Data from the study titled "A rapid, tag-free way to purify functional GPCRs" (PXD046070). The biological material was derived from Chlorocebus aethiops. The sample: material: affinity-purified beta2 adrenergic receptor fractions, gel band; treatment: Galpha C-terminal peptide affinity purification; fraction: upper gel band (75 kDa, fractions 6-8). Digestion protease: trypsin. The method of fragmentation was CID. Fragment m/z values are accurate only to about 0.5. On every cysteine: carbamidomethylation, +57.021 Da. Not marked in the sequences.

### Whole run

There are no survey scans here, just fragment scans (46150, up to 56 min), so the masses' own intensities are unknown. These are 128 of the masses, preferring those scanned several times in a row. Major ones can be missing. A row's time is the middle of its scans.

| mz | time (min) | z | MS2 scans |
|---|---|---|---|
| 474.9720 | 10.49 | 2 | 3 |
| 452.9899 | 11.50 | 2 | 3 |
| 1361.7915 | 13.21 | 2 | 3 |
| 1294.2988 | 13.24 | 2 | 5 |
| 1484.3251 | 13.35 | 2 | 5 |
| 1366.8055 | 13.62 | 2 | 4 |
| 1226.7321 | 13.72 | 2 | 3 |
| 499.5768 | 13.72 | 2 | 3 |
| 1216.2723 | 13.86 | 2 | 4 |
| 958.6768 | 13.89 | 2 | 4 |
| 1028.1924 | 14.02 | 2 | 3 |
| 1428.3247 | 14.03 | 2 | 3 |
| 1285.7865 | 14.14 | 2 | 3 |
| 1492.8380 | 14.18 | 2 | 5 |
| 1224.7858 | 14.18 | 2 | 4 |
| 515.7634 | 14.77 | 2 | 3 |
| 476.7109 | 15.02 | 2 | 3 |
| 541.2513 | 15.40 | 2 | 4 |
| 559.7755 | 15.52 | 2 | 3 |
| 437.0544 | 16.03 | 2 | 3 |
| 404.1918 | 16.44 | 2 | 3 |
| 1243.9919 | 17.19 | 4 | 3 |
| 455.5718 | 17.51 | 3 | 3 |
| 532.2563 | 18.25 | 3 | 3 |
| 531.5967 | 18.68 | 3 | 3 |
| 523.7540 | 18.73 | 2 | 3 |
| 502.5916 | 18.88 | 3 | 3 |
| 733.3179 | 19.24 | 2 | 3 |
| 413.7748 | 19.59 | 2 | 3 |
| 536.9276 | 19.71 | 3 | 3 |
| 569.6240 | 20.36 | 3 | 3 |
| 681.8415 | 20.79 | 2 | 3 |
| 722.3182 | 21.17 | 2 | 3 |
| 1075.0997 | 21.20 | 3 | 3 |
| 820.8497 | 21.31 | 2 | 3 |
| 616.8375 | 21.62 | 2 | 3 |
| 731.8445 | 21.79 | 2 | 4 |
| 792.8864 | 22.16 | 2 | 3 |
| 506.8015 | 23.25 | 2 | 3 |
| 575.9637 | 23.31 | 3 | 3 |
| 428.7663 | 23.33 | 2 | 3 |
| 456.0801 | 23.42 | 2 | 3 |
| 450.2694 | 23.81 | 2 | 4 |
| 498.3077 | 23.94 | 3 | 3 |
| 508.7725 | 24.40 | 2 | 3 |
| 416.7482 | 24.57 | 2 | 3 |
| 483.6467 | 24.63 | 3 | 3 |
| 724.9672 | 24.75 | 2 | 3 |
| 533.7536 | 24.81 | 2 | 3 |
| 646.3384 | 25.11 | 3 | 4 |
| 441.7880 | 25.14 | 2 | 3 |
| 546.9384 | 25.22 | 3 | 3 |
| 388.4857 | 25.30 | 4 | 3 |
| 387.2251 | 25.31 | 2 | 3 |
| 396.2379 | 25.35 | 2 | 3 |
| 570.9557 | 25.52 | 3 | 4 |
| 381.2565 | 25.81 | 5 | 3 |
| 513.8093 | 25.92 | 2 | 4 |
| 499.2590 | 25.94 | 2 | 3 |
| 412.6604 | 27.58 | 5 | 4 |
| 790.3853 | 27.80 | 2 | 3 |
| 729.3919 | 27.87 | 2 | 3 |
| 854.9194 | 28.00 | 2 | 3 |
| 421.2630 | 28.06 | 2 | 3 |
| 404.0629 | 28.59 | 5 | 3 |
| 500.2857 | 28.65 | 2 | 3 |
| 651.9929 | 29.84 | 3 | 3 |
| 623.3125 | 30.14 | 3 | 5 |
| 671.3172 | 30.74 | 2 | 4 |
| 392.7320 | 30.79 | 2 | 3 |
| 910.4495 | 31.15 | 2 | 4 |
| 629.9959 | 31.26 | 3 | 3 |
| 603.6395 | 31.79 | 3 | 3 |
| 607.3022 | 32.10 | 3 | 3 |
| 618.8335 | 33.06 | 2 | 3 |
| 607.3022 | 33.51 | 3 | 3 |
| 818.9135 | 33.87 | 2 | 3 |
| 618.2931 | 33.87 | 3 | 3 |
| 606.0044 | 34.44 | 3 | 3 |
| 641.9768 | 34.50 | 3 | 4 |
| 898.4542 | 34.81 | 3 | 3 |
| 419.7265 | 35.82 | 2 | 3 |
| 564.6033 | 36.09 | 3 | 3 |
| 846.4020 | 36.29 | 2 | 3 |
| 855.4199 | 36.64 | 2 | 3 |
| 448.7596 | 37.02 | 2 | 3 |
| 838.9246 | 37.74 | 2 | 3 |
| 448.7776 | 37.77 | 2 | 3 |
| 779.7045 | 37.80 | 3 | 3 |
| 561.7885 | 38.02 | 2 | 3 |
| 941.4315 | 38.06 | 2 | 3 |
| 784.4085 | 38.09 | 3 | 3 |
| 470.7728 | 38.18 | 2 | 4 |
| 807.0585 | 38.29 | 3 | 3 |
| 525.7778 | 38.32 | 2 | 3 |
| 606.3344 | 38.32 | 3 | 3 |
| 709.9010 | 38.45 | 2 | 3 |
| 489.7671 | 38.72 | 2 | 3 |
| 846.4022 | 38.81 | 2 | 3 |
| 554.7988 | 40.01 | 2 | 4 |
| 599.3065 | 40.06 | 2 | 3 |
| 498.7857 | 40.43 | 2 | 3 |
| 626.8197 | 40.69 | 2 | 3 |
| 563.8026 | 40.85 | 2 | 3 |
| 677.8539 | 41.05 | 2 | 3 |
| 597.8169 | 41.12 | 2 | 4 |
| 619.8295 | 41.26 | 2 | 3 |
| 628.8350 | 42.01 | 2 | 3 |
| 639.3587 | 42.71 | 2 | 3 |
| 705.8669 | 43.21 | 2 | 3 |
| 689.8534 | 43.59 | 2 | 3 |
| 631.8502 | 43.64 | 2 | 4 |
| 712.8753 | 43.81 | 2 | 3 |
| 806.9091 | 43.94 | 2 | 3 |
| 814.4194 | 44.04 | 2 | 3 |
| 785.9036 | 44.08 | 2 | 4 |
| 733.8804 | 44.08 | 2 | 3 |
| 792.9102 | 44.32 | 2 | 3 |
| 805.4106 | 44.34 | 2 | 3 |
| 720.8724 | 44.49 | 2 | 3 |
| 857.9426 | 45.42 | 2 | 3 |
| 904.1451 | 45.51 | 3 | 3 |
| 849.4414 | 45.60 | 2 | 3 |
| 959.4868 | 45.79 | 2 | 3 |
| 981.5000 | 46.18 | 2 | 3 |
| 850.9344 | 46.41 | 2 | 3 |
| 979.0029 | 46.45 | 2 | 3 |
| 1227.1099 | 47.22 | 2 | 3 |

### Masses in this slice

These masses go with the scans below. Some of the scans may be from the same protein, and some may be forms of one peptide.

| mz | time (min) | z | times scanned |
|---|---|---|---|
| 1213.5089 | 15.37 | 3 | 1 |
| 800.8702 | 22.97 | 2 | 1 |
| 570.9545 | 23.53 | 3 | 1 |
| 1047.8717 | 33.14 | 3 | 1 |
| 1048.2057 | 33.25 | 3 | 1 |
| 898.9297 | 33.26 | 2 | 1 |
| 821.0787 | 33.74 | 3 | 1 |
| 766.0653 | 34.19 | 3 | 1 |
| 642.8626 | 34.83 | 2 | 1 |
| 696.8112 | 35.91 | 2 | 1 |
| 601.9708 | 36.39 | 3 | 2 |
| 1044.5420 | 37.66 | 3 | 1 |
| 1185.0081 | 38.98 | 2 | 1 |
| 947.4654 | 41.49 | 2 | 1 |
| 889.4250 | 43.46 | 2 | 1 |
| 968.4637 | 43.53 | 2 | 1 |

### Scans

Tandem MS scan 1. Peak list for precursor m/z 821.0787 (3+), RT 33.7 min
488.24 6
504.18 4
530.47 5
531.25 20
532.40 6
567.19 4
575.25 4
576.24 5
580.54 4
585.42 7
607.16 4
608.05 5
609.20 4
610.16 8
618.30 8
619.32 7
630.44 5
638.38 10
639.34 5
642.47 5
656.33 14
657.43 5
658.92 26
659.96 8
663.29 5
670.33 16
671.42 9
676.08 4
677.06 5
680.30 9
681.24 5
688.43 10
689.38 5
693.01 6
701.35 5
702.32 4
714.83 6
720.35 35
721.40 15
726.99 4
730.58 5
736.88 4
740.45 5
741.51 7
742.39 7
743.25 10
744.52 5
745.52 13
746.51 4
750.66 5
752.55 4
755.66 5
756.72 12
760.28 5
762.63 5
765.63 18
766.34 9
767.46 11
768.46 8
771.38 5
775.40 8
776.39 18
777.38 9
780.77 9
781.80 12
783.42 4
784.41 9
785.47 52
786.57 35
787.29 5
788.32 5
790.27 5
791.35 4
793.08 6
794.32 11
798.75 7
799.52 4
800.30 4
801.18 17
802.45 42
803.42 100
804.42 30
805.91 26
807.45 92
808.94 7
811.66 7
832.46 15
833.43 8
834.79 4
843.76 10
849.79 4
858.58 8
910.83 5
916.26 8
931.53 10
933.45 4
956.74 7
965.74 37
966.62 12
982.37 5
Labelled peaks:
y5+	531.25
y6+	630.44
y7+	745.52
y8+	832.46
y9+	931.53
y13++	680.30
y16++	843.76
b6+	775.40
b13++	765.63
b16++	916.26
b17++	965.74
y5+ iso1	532.40
y7+ iso1	746.51
y8+ iso1	833.43
Possible identities:
1. FTFHLEPQTQATQVSDVPATSR as its M+1 isotope (60%)
2. something unlisted (40%)
From: Coiled-coil domain-containing protein 22 (CCDC22, A0A0D9RK94, Chlorocebus sabaeus), if the peptide is right

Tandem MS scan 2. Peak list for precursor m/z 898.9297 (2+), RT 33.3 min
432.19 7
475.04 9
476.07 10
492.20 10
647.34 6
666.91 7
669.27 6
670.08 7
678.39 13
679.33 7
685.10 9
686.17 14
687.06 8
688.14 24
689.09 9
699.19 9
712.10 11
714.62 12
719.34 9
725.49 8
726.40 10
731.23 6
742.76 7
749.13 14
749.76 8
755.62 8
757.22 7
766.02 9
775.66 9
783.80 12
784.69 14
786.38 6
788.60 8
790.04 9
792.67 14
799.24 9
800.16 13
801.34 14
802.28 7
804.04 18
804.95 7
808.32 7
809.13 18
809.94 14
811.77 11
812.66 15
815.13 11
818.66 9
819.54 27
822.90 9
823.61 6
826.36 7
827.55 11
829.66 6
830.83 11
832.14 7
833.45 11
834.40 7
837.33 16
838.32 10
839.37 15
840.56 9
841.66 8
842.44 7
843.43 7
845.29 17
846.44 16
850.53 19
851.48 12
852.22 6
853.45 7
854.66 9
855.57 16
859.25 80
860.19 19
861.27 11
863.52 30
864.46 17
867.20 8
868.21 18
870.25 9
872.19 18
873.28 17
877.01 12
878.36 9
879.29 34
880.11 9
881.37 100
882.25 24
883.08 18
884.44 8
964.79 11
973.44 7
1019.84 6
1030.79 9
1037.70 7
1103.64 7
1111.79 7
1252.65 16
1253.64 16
Labelled peaks:
y4+	492.20
y6+	678.39
y8+	850.53
y12+	1252.65
y15++	775.66
b4+	432.19
b7+	719.34
y6+ iso1	679.33
y8+ iso1	851.48
Possible identities:
1. CSALLSSDITASVNCAK (90%)
From: Lysozyme C (LYZ, P00698, Gallus gallus), a common contaminant

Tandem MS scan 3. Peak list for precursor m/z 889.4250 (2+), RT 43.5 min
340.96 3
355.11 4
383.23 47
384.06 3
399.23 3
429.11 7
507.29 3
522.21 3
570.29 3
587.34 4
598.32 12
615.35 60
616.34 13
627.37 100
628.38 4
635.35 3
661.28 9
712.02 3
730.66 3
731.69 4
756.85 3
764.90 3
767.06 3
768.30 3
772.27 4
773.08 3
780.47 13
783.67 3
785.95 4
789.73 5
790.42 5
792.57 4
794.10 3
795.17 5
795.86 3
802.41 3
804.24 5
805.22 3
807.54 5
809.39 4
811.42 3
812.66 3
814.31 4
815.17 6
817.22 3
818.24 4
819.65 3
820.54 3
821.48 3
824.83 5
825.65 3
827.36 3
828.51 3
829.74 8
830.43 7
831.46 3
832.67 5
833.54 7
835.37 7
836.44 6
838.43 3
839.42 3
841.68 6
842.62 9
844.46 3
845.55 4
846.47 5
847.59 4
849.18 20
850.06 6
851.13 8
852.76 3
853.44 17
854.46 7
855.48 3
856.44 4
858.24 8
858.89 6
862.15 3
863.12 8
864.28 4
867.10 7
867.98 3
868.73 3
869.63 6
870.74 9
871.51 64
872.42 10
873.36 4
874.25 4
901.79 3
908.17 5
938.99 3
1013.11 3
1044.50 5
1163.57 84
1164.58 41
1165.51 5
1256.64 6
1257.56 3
Labelled peaks: no ion series assigned
Possible identities: unassigned

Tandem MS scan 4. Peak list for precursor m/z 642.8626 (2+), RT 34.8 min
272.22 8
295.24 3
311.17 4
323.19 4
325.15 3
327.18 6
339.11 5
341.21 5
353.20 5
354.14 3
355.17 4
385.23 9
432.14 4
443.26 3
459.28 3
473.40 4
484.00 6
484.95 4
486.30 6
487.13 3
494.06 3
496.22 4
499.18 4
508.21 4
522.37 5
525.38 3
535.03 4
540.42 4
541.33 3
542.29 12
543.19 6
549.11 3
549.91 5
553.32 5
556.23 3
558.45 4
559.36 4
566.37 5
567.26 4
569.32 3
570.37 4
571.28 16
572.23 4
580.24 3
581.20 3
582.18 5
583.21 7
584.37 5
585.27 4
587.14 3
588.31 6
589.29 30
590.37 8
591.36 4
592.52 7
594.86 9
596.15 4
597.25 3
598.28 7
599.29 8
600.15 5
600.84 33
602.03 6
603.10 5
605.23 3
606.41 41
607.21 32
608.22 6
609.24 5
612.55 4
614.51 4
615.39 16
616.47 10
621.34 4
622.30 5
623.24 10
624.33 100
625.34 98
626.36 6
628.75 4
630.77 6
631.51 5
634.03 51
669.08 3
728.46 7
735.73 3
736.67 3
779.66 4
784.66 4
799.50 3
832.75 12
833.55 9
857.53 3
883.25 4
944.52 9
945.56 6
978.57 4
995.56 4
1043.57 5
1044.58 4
Labelled peaks:
y2+	272.22
y3+	385.23
y4+	486.30
y5+	615.39
y6+	728.46
y7+	857.53
y8+	944.52
y9+	1043.57
b3+	341.21
b7+	799.50
b3-H2O+	323.19
b9-H2O+	995.56
parent-H2O++	634.03
y8+ iso1	945.56
y9+ iso1	1044.58
Possible identities:
1. QLVSELETLPR (90%)
From: Coiled-coil domain-containing protein 22 (CCDC22, A0A0D9RK94, Chlorocebus sabaeus)

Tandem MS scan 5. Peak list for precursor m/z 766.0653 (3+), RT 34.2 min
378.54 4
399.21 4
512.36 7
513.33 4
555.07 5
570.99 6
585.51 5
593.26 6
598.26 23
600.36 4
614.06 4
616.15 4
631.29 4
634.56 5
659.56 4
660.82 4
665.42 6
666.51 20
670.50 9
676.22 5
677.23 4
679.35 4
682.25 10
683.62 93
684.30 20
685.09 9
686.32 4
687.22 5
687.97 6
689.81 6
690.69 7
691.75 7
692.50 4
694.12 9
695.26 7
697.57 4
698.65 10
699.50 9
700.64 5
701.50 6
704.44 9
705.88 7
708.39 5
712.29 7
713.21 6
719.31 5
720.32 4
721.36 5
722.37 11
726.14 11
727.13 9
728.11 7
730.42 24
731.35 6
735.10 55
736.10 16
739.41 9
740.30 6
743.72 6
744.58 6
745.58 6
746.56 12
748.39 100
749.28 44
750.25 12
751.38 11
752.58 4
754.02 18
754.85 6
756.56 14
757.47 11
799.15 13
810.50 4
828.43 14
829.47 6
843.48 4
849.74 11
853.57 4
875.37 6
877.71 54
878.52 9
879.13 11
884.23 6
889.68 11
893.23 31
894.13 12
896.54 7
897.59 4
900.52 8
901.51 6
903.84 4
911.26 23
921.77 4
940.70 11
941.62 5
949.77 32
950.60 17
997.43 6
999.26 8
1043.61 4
Labelled peaks:
y6+	756.56
y7+	843.48
y8+	900.52
y13++	735.10
y14++	799.15
y15++	849.74
y16++	893.23
y17++	949.77
y18+++	666.51
b5+	512.36
b8+	828.43
y6-NH3+	739.41
b18++ or y17-H2O++	940.70
b8+ iso1	829.47
y8+ iso1	901.51
Possible identities:
1. ADLVLSTQPGREEGSPLELER (99%)
From: Solute carrier family 3 member 2 (SLC3A2, A0A0D9R354, Chlorocebus sabaeus)

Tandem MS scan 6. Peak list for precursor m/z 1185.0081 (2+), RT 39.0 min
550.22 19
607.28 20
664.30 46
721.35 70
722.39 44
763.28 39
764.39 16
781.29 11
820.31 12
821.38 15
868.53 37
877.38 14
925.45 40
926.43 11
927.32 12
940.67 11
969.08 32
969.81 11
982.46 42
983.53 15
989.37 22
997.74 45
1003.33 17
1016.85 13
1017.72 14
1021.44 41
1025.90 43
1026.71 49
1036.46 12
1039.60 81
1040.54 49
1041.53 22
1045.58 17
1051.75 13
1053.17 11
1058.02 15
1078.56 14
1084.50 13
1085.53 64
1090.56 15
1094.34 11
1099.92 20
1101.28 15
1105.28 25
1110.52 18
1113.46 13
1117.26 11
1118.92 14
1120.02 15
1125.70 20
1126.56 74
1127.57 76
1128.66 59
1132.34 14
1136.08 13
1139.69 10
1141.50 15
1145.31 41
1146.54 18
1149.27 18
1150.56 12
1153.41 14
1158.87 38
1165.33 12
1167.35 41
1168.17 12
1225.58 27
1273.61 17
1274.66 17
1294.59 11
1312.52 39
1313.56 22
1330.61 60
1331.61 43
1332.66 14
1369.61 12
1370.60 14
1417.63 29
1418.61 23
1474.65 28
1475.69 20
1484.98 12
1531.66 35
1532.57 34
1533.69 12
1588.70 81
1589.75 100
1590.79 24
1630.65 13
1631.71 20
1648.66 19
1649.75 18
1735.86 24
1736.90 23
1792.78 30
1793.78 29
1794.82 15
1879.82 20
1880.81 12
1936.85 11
Labelled peaks:
y6+	550.22
y9+	721.35
y10+	868.53
y13+	1039.60
y27++	1084.50
b15+	1126.56
b16+	1273.61
b17+	1330.61
b21+	1648.66
y13-H2O+	1021.44
y14-H2O+	1078.56
b21-H2O+	1630.65
b8+ or y7+	607.28
b9+ or y8+	664.30
y11+ or b12+	925.45
y12+ or b13+	982.46
b18-H2O+ or y17-H2O+	1369.61
y13+ iso1	1040.54
b16+ iso1	1274.66
b17+ iso1	1331.61
b21+ iso1	1649.75
Possible identities:
1. GSGFGGGSGFGGGSGFGGGGFGGGGFGGGR (90%)
From: Keratin 2 (KRT2, A0A0D9R016, Chlorocebus sabaeus) (or a close relative)

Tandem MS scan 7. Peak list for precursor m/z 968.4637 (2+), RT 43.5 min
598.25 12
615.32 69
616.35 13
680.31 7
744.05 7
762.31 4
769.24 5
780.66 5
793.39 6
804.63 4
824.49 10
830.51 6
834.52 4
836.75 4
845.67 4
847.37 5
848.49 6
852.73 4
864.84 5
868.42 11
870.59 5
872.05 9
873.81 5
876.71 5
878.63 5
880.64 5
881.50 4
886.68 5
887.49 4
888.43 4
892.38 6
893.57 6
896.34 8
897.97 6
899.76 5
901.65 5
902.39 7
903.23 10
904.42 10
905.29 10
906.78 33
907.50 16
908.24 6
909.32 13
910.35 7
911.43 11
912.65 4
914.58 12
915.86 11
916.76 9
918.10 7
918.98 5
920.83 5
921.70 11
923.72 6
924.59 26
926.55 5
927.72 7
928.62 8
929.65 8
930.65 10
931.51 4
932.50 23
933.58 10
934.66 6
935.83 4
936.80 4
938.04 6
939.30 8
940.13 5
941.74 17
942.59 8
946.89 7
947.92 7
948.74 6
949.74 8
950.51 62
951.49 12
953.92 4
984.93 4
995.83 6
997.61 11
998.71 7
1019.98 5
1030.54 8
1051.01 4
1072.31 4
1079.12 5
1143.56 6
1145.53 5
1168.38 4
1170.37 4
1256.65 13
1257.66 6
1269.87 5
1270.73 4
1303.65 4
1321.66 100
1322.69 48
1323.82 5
Labelled peaks:
y7+	680.31
y8+	793.39
y9+	906.78
y13+	1321.66
b5+	615.32
b9+	1030.54
b10+	1143.56
b11+	1256.65
y13-H2O+	1303.65
b5-NH3+	598.25
b5+ iso1	616.35
b11+ iso1	1257.66
y13+ iso1	1322.69
Possible identities:
1. NLCNIPCSALLSSDITAS (40%)
2. something unlisted (60%)
From: Lysozyme C (LYZ, P00698, Gallus gallus), a common contaminant, if the peptide is right

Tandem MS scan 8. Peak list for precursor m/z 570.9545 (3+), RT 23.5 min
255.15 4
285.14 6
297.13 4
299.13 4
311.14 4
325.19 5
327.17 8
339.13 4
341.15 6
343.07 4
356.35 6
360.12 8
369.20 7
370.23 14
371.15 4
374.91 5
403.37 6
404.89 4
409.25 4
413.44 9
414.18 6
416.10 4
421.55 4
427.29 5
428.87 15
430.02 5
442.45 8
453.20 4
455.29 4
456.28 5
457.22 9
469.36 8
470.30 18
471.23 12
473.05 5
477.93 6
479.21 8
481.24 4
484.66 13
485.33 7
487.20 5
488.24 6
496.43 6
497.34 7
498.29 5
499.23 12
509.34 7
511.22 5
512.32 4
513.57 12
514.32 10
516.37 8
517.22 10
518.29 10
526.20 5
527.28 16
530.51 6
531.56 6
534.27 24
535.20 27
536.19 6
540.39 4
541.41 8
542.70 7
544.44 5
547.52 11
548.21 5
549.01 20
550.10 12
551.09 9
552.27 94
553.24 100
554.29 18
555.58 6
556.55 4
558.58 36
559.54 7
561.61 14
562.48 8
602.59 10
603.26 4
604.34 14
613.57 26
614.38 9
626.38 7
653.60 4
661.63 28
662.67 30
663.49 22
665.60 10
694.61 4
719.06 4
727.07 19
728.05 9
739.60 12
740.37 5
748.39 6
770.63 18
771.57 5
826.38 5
Labelled peaks:
y20++	770.63
y22+++	552.27
b8+	499.23
Possible identities:
1. GGGGGVGGGGAGGGAGGGRSPVR (75%)
2. something unlisted (25%)
From: SHOX homeobox 2 (SHOX2, A0A0D9RI66, Chlorocebus sabaeus), if the peptide is right

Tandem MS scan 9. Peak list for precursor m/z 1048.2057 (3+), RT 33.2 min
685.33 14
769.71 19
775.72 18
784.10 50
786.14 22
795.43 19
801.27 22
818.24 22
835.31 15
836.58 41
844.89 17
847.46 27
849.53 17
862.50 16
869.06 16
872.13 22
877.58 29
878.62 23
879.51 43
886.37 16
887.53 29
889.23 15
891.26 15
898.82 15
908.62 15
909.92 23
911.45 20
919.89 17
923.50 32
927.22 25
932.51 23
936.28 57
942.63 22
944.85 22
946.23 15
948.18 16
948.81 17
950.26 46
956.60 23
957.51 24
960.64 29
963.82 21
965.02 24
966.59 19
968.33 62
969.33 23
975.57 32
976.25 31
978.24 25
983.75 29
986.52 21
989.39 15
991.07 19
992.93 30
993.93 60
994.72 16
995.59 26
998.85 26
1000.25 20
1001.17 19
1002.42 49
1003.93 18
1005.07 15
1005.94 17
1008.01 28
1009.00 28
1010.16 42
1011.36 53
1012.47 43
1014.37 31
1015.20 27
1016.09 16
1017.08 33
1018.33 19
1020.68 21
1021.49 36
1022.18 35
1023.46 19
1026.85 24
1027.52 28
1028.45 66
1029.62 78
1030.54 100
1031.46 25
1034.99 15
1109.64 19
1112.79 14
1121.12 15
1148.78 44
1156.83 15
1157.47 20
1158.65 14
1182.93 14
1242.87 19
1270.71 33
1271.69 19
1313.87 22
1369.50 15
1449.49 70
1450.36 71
Labelled peaks:
y9+	847.46
y10+	1010.16
y13+	1369.50
b9+	950.26
b17++	886.37
b18++	936.28
b28++	1449.49
y11+ or b11-H2O+	1157.47
Possible identities:
1. ASVENQPHSKPLPSDIAVIM(+15.99)YTSGSTGLPK as its M+2 isotope (80%)
2. something unlisted (20%)
From: long-chain-fatty-acid--CoA ligase (ACSL3, A0A0D9R608, Chlorocebus sabaeus), if the peptide is right

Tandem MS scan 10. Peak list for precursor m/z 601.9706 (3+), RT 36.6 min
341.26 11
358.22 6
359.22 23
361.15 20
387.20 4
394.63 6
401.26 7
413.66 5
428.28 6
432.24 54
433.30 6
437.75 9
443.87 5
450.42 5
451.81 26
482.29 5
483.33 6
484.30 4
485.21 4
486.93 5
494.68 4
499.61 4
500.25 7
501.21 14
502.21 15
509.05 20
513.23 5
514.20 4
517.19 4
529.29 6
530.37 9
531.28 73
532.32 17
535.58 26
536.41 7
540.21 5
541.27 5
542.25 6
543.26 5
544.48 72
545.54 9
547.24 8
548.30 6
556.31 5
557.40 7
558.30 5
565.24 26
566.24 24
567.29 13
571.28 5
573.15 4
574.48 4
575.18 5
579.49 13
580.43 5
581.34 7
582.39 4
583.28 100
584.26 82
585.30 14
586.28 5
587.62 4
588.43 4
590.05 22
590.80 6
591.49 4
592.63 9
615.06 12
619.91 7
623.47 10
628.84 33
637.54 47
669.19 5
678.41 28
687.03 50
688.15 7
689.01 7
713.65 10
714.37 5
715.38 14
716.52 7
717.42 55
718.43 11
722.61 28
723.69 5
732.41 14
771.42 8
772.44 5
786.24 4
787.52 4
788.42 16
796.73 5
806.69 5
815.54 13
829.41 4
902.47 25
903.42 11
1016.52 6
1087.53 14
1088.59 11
Labelled peaks:
y2+	361.15
y3+	432.24
y4+	531.28
y5+	717.42
y5++	359.22
y6+	788.42
y13++	732.41
b3+	341.26
b4+	428.28
b7+	714.37
b10+	1016.52
b10++	509.05
b11+	1087.53
b11++	544.48
b12++	637.54
b13++	687.03
b14++	722.61
b15++	815.54
b6-NH3+	583.28
b9++ or y7++	451.81
y7+ or b9+	902.47
y3+ iso1	433.30
y4+ iso1	532.32
y5+ iso1	718.43
b11+ iso1	1088.59
Possible identities:
1. KIVSDGNGMNAWVAWR (99%)
From: Lysozyme C (LYZ, P00698, Gallus gallus), a common contaminant

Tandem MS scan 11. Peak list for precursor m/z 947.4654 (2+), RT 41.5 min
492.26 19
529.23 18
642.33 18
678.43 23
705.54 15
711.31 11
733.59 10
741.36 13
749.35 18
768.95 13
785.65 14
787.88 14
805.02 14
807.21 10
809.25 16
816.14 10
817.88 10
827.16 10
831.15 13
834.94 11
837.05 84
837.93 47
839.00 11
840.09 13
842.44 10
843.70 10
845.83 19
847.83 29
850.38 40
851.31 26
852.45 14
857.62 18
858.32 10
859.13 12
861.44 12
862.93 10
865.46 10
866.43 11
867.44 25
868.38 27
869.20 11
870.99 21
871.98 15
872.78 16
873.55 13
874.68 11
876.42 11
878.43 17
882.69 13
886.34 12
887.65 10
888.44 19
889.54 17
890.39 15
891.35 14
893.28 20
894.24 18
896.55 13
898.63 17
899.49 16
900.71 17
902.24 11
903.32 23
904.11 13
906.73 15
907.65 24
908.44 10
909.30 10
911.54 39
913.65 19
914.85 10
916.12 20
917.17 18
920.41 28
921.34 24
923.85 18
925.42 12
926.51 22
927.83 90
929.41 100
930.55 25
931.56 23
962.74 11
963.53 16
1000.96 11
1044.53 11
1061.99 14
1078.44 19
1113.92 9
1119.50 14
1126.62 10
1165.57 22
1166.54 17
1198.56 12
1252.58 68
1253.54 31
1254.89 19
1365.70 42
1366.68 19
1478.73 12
Compared with scan 2, the neutral mass is about 97.07 Da heavier. Recurring here: that scan's y4+, y6+, y8+ and y12+. Moved by the same mass: scan 2's b4+ to 529.23 (b5+ here).
Labelled peaks:
y4+	492.26
y6+	678.43
y7+	749.35
y8+	850.38
y9+	963.53
y11+	1165.57
y12+	1252.58
y13+	1365.70
y14+	1478.73
b5+	529.23
b6+	642.33
b10+	1044.53
b7-H2O+	711.31
b12-H2O+	1198.56
y8+ iso1	851.31
y11+ iso1	1166.54
y12+ iso1	1253.54
y13+ iso1	1366.68
Possible identities:
1. PCSALLSSDITASVNCAK (90%)
From: Lysozyme C (LYZ, P00698, Gallus gallus), a common contaminant

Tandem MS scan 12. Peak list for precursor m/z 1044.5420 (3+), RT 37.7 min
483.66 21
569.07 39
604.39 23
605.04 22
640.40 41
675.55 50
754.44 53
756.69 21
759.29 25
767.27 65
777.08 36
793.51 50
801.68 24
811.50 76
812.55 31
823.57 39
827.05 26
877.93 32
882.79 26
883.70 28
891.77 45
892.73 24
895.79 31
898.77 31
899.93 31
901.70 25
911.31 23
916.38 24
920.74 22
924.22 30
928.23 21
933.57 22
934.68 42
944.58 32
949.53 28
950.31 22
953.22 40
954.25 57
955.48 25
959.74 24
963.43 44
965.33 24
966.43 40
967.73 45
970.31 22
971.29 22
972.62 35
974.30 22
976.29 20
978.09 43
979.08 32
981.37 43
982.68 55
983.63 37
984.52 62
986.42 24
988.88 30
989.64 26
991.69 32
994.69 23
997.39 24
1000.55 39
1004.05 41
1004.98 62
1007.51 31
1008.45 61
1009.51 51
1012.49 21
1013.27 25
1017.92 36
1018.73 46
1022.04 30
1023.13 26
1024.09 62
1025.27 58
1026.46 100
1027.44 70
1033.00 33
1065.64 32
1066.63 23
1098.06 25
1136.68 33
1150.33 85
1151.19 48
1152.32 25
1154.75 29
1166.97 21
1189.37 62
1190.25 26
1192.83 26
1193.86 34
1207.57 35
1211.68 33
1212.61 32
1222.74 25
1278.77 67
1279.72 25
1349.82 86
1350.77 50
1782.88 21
Labelled peaks:
y8+	754.44
y9+	811.50
y14+	1154.75
y15+	1211.68
y19++	756.69
y22+	1782.88
y24++	963.43
b10+	966.43
b11+	1065.64
b12+	1136.68
b12++	569.07
b13+	1207.57
b13++	604.39
b14+	1278.77
b15+	1349.82
b15++	675.55
b10-NH3+	949.53
y9+ iso1	812.55
b11+ iso1	1066.63
b14+ iso1	1279.72
b15+ iso1	1350.77
Possible identities:
1. (+42.01)-AASKPVEAAVVAAAAPSSGSGVGGGGTAGPGTGGLPR (55%)
2. AASK(+42.01)PVEAAVVAAAAPSSGSGVGGGGTAGPGTGGLPR (35%)
Positional isomers that this scan does not fully resolve.
From: Mitochondrial import receptor subunit TOM70 (TOMM70, A0A0D9R171, Chlorocebus sabaeus)

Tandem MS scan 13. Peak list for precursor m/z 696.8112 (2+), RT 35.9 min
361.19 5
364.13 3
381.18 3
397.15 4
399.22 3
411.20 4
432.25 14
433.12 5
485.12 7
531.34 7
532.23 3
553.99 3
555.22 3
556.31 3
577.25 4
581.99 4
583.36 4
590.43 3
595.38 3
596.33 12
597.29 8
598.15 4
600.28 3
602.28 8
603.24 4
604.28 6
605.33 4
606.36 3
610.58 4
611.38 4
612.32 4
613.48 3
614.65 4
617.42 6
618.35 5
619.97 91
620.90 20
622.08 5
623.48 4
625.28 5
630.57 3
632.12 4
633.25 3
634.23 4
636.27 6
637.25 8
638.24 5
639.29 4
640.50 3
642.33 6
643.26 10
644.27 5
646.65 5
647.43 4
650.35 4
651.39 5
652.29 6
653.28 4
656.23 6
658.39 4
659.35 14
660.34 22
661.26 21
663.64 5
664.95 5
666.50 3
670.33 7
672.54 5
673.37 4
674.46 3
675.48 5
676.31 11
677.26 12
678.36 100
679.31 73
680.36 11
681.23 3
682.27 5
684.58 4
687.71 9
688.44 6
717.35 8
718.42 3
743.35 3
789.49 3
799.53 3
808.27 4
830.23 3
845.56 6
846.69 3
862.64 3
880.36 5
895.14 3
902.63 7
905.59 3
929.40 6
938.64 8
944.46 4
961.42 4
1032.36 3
Compared with scan 10, this peptide measures about 411.28 Da lighter. Shared peaks include scan 10's y2+, y3+, y4+ and y5+. Shifted by that mass: that scan's b11+ to 676.31 (b7+ here).
Labelled peaks:
y2+	361.19
y3+	432.25
y4+	531.34
y5+	717.35
b7+	676.31
b9+	961.42
b7-NH3+	659.35
parent-H2O++	687.71
y3+ iso1	433.12
y5+ iso1	718.42
Possible identities:
1. DGNGM(+15.99)NAWVAWR (80%)
2. something unlisted (20%)
From: Lysozyme C (LYZ, P00698, Gallus gallus), a common contaminant, if the peptide is right

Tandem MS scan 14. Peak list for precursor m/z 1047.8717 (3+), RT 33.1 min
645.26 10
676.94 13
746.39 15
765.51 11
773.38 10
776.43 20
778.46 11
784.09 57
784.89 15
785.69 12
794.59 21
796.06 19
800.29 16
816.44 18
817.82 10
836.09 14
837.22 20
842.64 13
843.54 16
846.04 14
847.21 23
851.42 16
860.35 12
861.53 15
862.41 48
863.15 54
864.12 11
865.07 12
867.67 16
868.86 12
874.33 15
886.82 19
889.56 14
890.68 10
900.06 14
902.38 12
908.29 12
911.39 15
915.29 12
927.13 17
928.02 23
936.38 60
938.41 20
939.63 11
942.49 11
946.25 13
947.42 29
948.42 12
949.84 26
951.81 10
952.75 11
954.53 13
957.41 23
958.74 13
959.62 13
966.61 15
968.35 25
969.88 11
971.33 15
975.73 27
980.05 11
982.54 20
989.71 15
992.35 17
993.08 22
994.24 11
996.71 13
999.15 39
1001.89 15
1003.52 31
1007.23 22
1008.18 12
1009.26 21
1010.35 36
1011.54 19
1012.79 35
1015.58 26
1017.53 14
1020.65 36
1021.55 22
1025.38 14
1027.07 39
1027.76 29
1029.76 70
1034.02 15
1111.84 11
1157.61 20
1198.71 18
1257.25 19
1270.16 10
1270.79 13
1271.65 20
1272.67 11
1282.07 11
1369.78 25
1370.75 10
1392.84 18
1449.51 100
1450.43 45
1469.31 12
Labelled peaks:
y8+	746.39
y10+	1010.35
y11+	1157.61
y18++	927.13
b16++	851.42
b17++	886.82
b18++	936.38
b19++	993.08
b22++	1198.71
b28++	1449.51
b29+++	999.15
y9+ or b8-NH3+	847.21
y10+ iso1	1011.54
Possible identities:
1. ASVEN(+0.98)QPHSKPLPSDIAVIM(+15.99)YTSGSTGLPK (40%)
2. ASVENQPHSKPLPSDIAVIM(+15.99)YTSGSTGLPK as its M+1 isotope (35%)
3. ASVENQ(+0.98)PHSKPLPSDIAVIM(+15.99)YTSGSTGLPK (10%)
A deamidated peptide is hard to tell from a heavier isotope of the unmodified one.
From: long-chain-fatty-acid--CoA ligase (ACSL3, A0A0D9R608, Chlorocebus sabaeus)

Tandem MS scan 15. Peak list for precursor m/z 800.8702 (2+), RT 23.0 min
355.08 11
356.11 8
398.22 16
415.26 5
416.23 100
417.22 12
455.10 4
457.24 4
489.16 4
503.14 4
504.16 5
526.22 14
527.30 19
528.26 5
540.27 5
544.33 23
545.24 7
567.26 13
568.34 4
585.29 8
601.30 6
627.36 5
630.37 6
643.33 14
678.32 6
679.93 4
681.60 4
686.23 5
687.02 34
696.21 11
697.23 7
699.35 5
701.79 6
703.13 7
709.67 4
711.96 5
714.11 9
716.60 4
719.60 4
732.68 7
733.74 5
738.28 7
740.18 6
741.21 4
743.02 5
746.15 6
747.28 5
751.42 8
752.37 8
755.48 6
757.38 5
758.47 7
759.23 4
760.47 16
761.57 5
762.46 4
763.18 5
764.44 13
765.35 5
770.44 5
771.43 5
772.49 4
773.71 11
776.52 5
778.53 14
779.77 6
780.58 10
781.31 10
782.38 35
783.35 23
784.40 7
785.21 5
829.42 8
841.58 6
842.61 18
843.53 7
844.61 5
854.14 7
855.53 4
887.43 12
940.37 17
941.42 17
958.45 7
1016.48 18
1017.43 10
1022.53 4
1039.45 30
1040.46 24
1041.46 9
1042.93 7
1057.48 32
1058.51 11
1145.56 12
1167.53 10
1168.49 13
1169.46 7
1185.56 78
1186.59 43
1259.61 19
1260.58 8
Labelled peaks:
y4+	416.23
y5+	544.33
y6+	643.33
y8+	887.43
y9+	1016.48
y10+	1145.56
y11+	1259.61
y12++	687.02
b5+	585.29
b7+	829.42
b8+	958.45
b9+	1057.48
b10+	1185.56
y4-H2O+	398.22
y5-H2O+	526.22
y5-NH3+	527.30
b5-H2O+	567.26
b8-H2O+	940.37
b9-H2O+	1039.45
b10-H2O+	1167.53
b10-NH3+	1168.49
y4+ iso1	417.22
y5-NH3+ iso1	528.26
y5+ iso1	545.24
y9+ iso1	1017.43
b9+ iso1	1058.51
b10-NH3+ iso1	1169.46
b10+ iso1	1186.59
y11+ iso1	1260.58
Possible identities:
1. EVLNEEDEVQPN(+0.98)GK (98%)
From: long-chain-fatty-acid--CoA ligase (ACSL3, A0A0D9R608, Chlorocebus sabaeus)

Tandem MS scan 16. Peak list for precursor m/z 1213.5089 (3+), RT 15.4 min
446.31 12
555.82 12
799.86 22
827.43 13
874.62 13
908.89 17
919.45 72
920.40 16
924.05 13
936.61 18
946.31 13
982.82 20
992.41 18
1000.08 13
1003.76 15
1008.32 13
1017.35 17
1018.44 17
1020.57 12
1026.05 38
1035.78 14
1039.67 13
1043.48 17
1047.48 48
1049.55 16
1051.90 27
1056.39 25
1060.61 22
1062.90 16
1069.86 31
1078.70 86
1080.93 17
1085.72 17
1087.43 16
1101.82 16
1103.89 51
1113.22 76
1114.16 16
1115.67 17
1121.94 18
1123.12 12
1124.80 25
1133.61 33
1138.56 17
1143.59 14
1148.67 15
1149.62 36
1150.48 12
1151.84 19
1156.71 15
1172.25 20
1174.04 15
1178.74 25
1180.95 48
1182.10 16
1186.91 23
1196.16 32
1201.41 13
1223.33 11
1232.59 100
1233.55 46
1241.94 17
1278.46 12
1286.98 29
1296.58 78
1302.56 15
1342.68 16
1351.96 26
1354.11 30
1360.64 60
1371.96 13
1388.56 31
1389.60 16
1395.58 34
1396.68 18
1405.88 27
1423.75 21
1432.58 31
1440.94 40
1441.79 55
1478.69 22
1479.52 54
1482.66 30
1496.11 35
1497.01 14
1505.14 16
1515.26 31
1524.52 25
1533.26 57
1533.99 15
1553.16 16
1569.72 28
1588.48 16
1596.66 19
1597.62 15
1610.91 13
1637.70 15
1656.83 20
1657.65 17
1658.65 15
Labelled peaks: no ion series assigned
Possible identities: no confident match

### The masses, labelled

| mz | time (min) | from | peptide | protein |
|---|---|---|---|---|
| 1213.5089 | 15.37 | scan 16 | unlabelled | - |
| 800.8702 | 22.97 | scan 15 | EVLNEEDEVQPN(+0.98)GK | ACSL3 |
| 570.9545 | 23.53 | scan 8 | GGGGGVGGGGAGGGAGGGRSPVR (uncertain) | SHOX2, if the peptide is right |
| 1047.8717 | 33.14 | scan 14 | ASVEN(+0.98)QPHSKPLPSDIAVIM(+15.99)YTSGSTGLPK (uncertain) | ACSL3 |
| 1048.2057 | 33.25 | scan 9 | ASVENQPHSKPLPSDIAVIM(+15.99)YTSGSTGLPK as its M+2 isotope (uncertain) | ACSL3, if the peptide is right |
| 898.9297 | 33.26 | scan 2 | CSALLSSDITASVNCAK | LYZ of Gallus gallus, a contaminant |
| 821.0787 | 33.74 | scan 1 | FTFHLEPQTQATQVSDVPATSR as its M+1 isotope (uncertain) | CCDC22, if the peptide is right |
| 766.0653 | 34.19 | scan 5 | ADLVLSTQPGREEGSPLELER | SLC3A2 |
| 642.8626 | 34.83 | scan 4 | QLVSELETLPR | CCDC22 |
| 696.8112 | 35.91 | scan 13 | DGNGM(+15.99)NAWVAWR (uncertain) | LYZ of Gallus gallus, a contaminant, if the peptide is right |
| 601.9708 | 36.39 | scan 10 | KIVSDGNGMNAWVAWR | LYZ of Gallus gallus, a contaminant |
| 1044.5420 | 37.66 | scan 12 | (+42.01)-AASKPVEAAVVAAAAPSSGSGVGGGGTAGPGTGGLPR (site uncertain) | TOMM70 |
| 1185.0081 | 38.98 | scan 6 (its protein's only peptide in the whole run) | GSGFGGGSGFGGGSGFGGGGFGGGGFGGGR | KRT2 (or a close relative) (rests on one peptide) |
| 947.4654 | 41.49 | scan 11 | PCSALLSSDITASVNCAK | LYZ of Gallus gallus, a contaminant |
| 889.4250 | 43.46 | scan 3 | unlabelled | - |
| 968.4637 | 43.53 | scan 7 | NLCNIPCSALLSSDITAS (only a guess) | LYZ of Gallus gallus, a contaminant, if the peptide is right |

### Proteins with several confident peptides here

- Scans 2, 10 and 11: 3 peptides of Lysozyme C (LYZ, P00698, Gallus gallus), a common contaminant. These scans cover residues 97-130 of its 147 residues. Scans 7 and 13 may belong here too.
- Scans 14 and 15: 2 peptides of long-chain-fatty-acid--CoA ligase (ACSL3, A0A0D9R608, Chlorocebus sabaeus). These scans cover residues 109-122 and 266-295 of its 720 residues. Scan 9 may belong here too.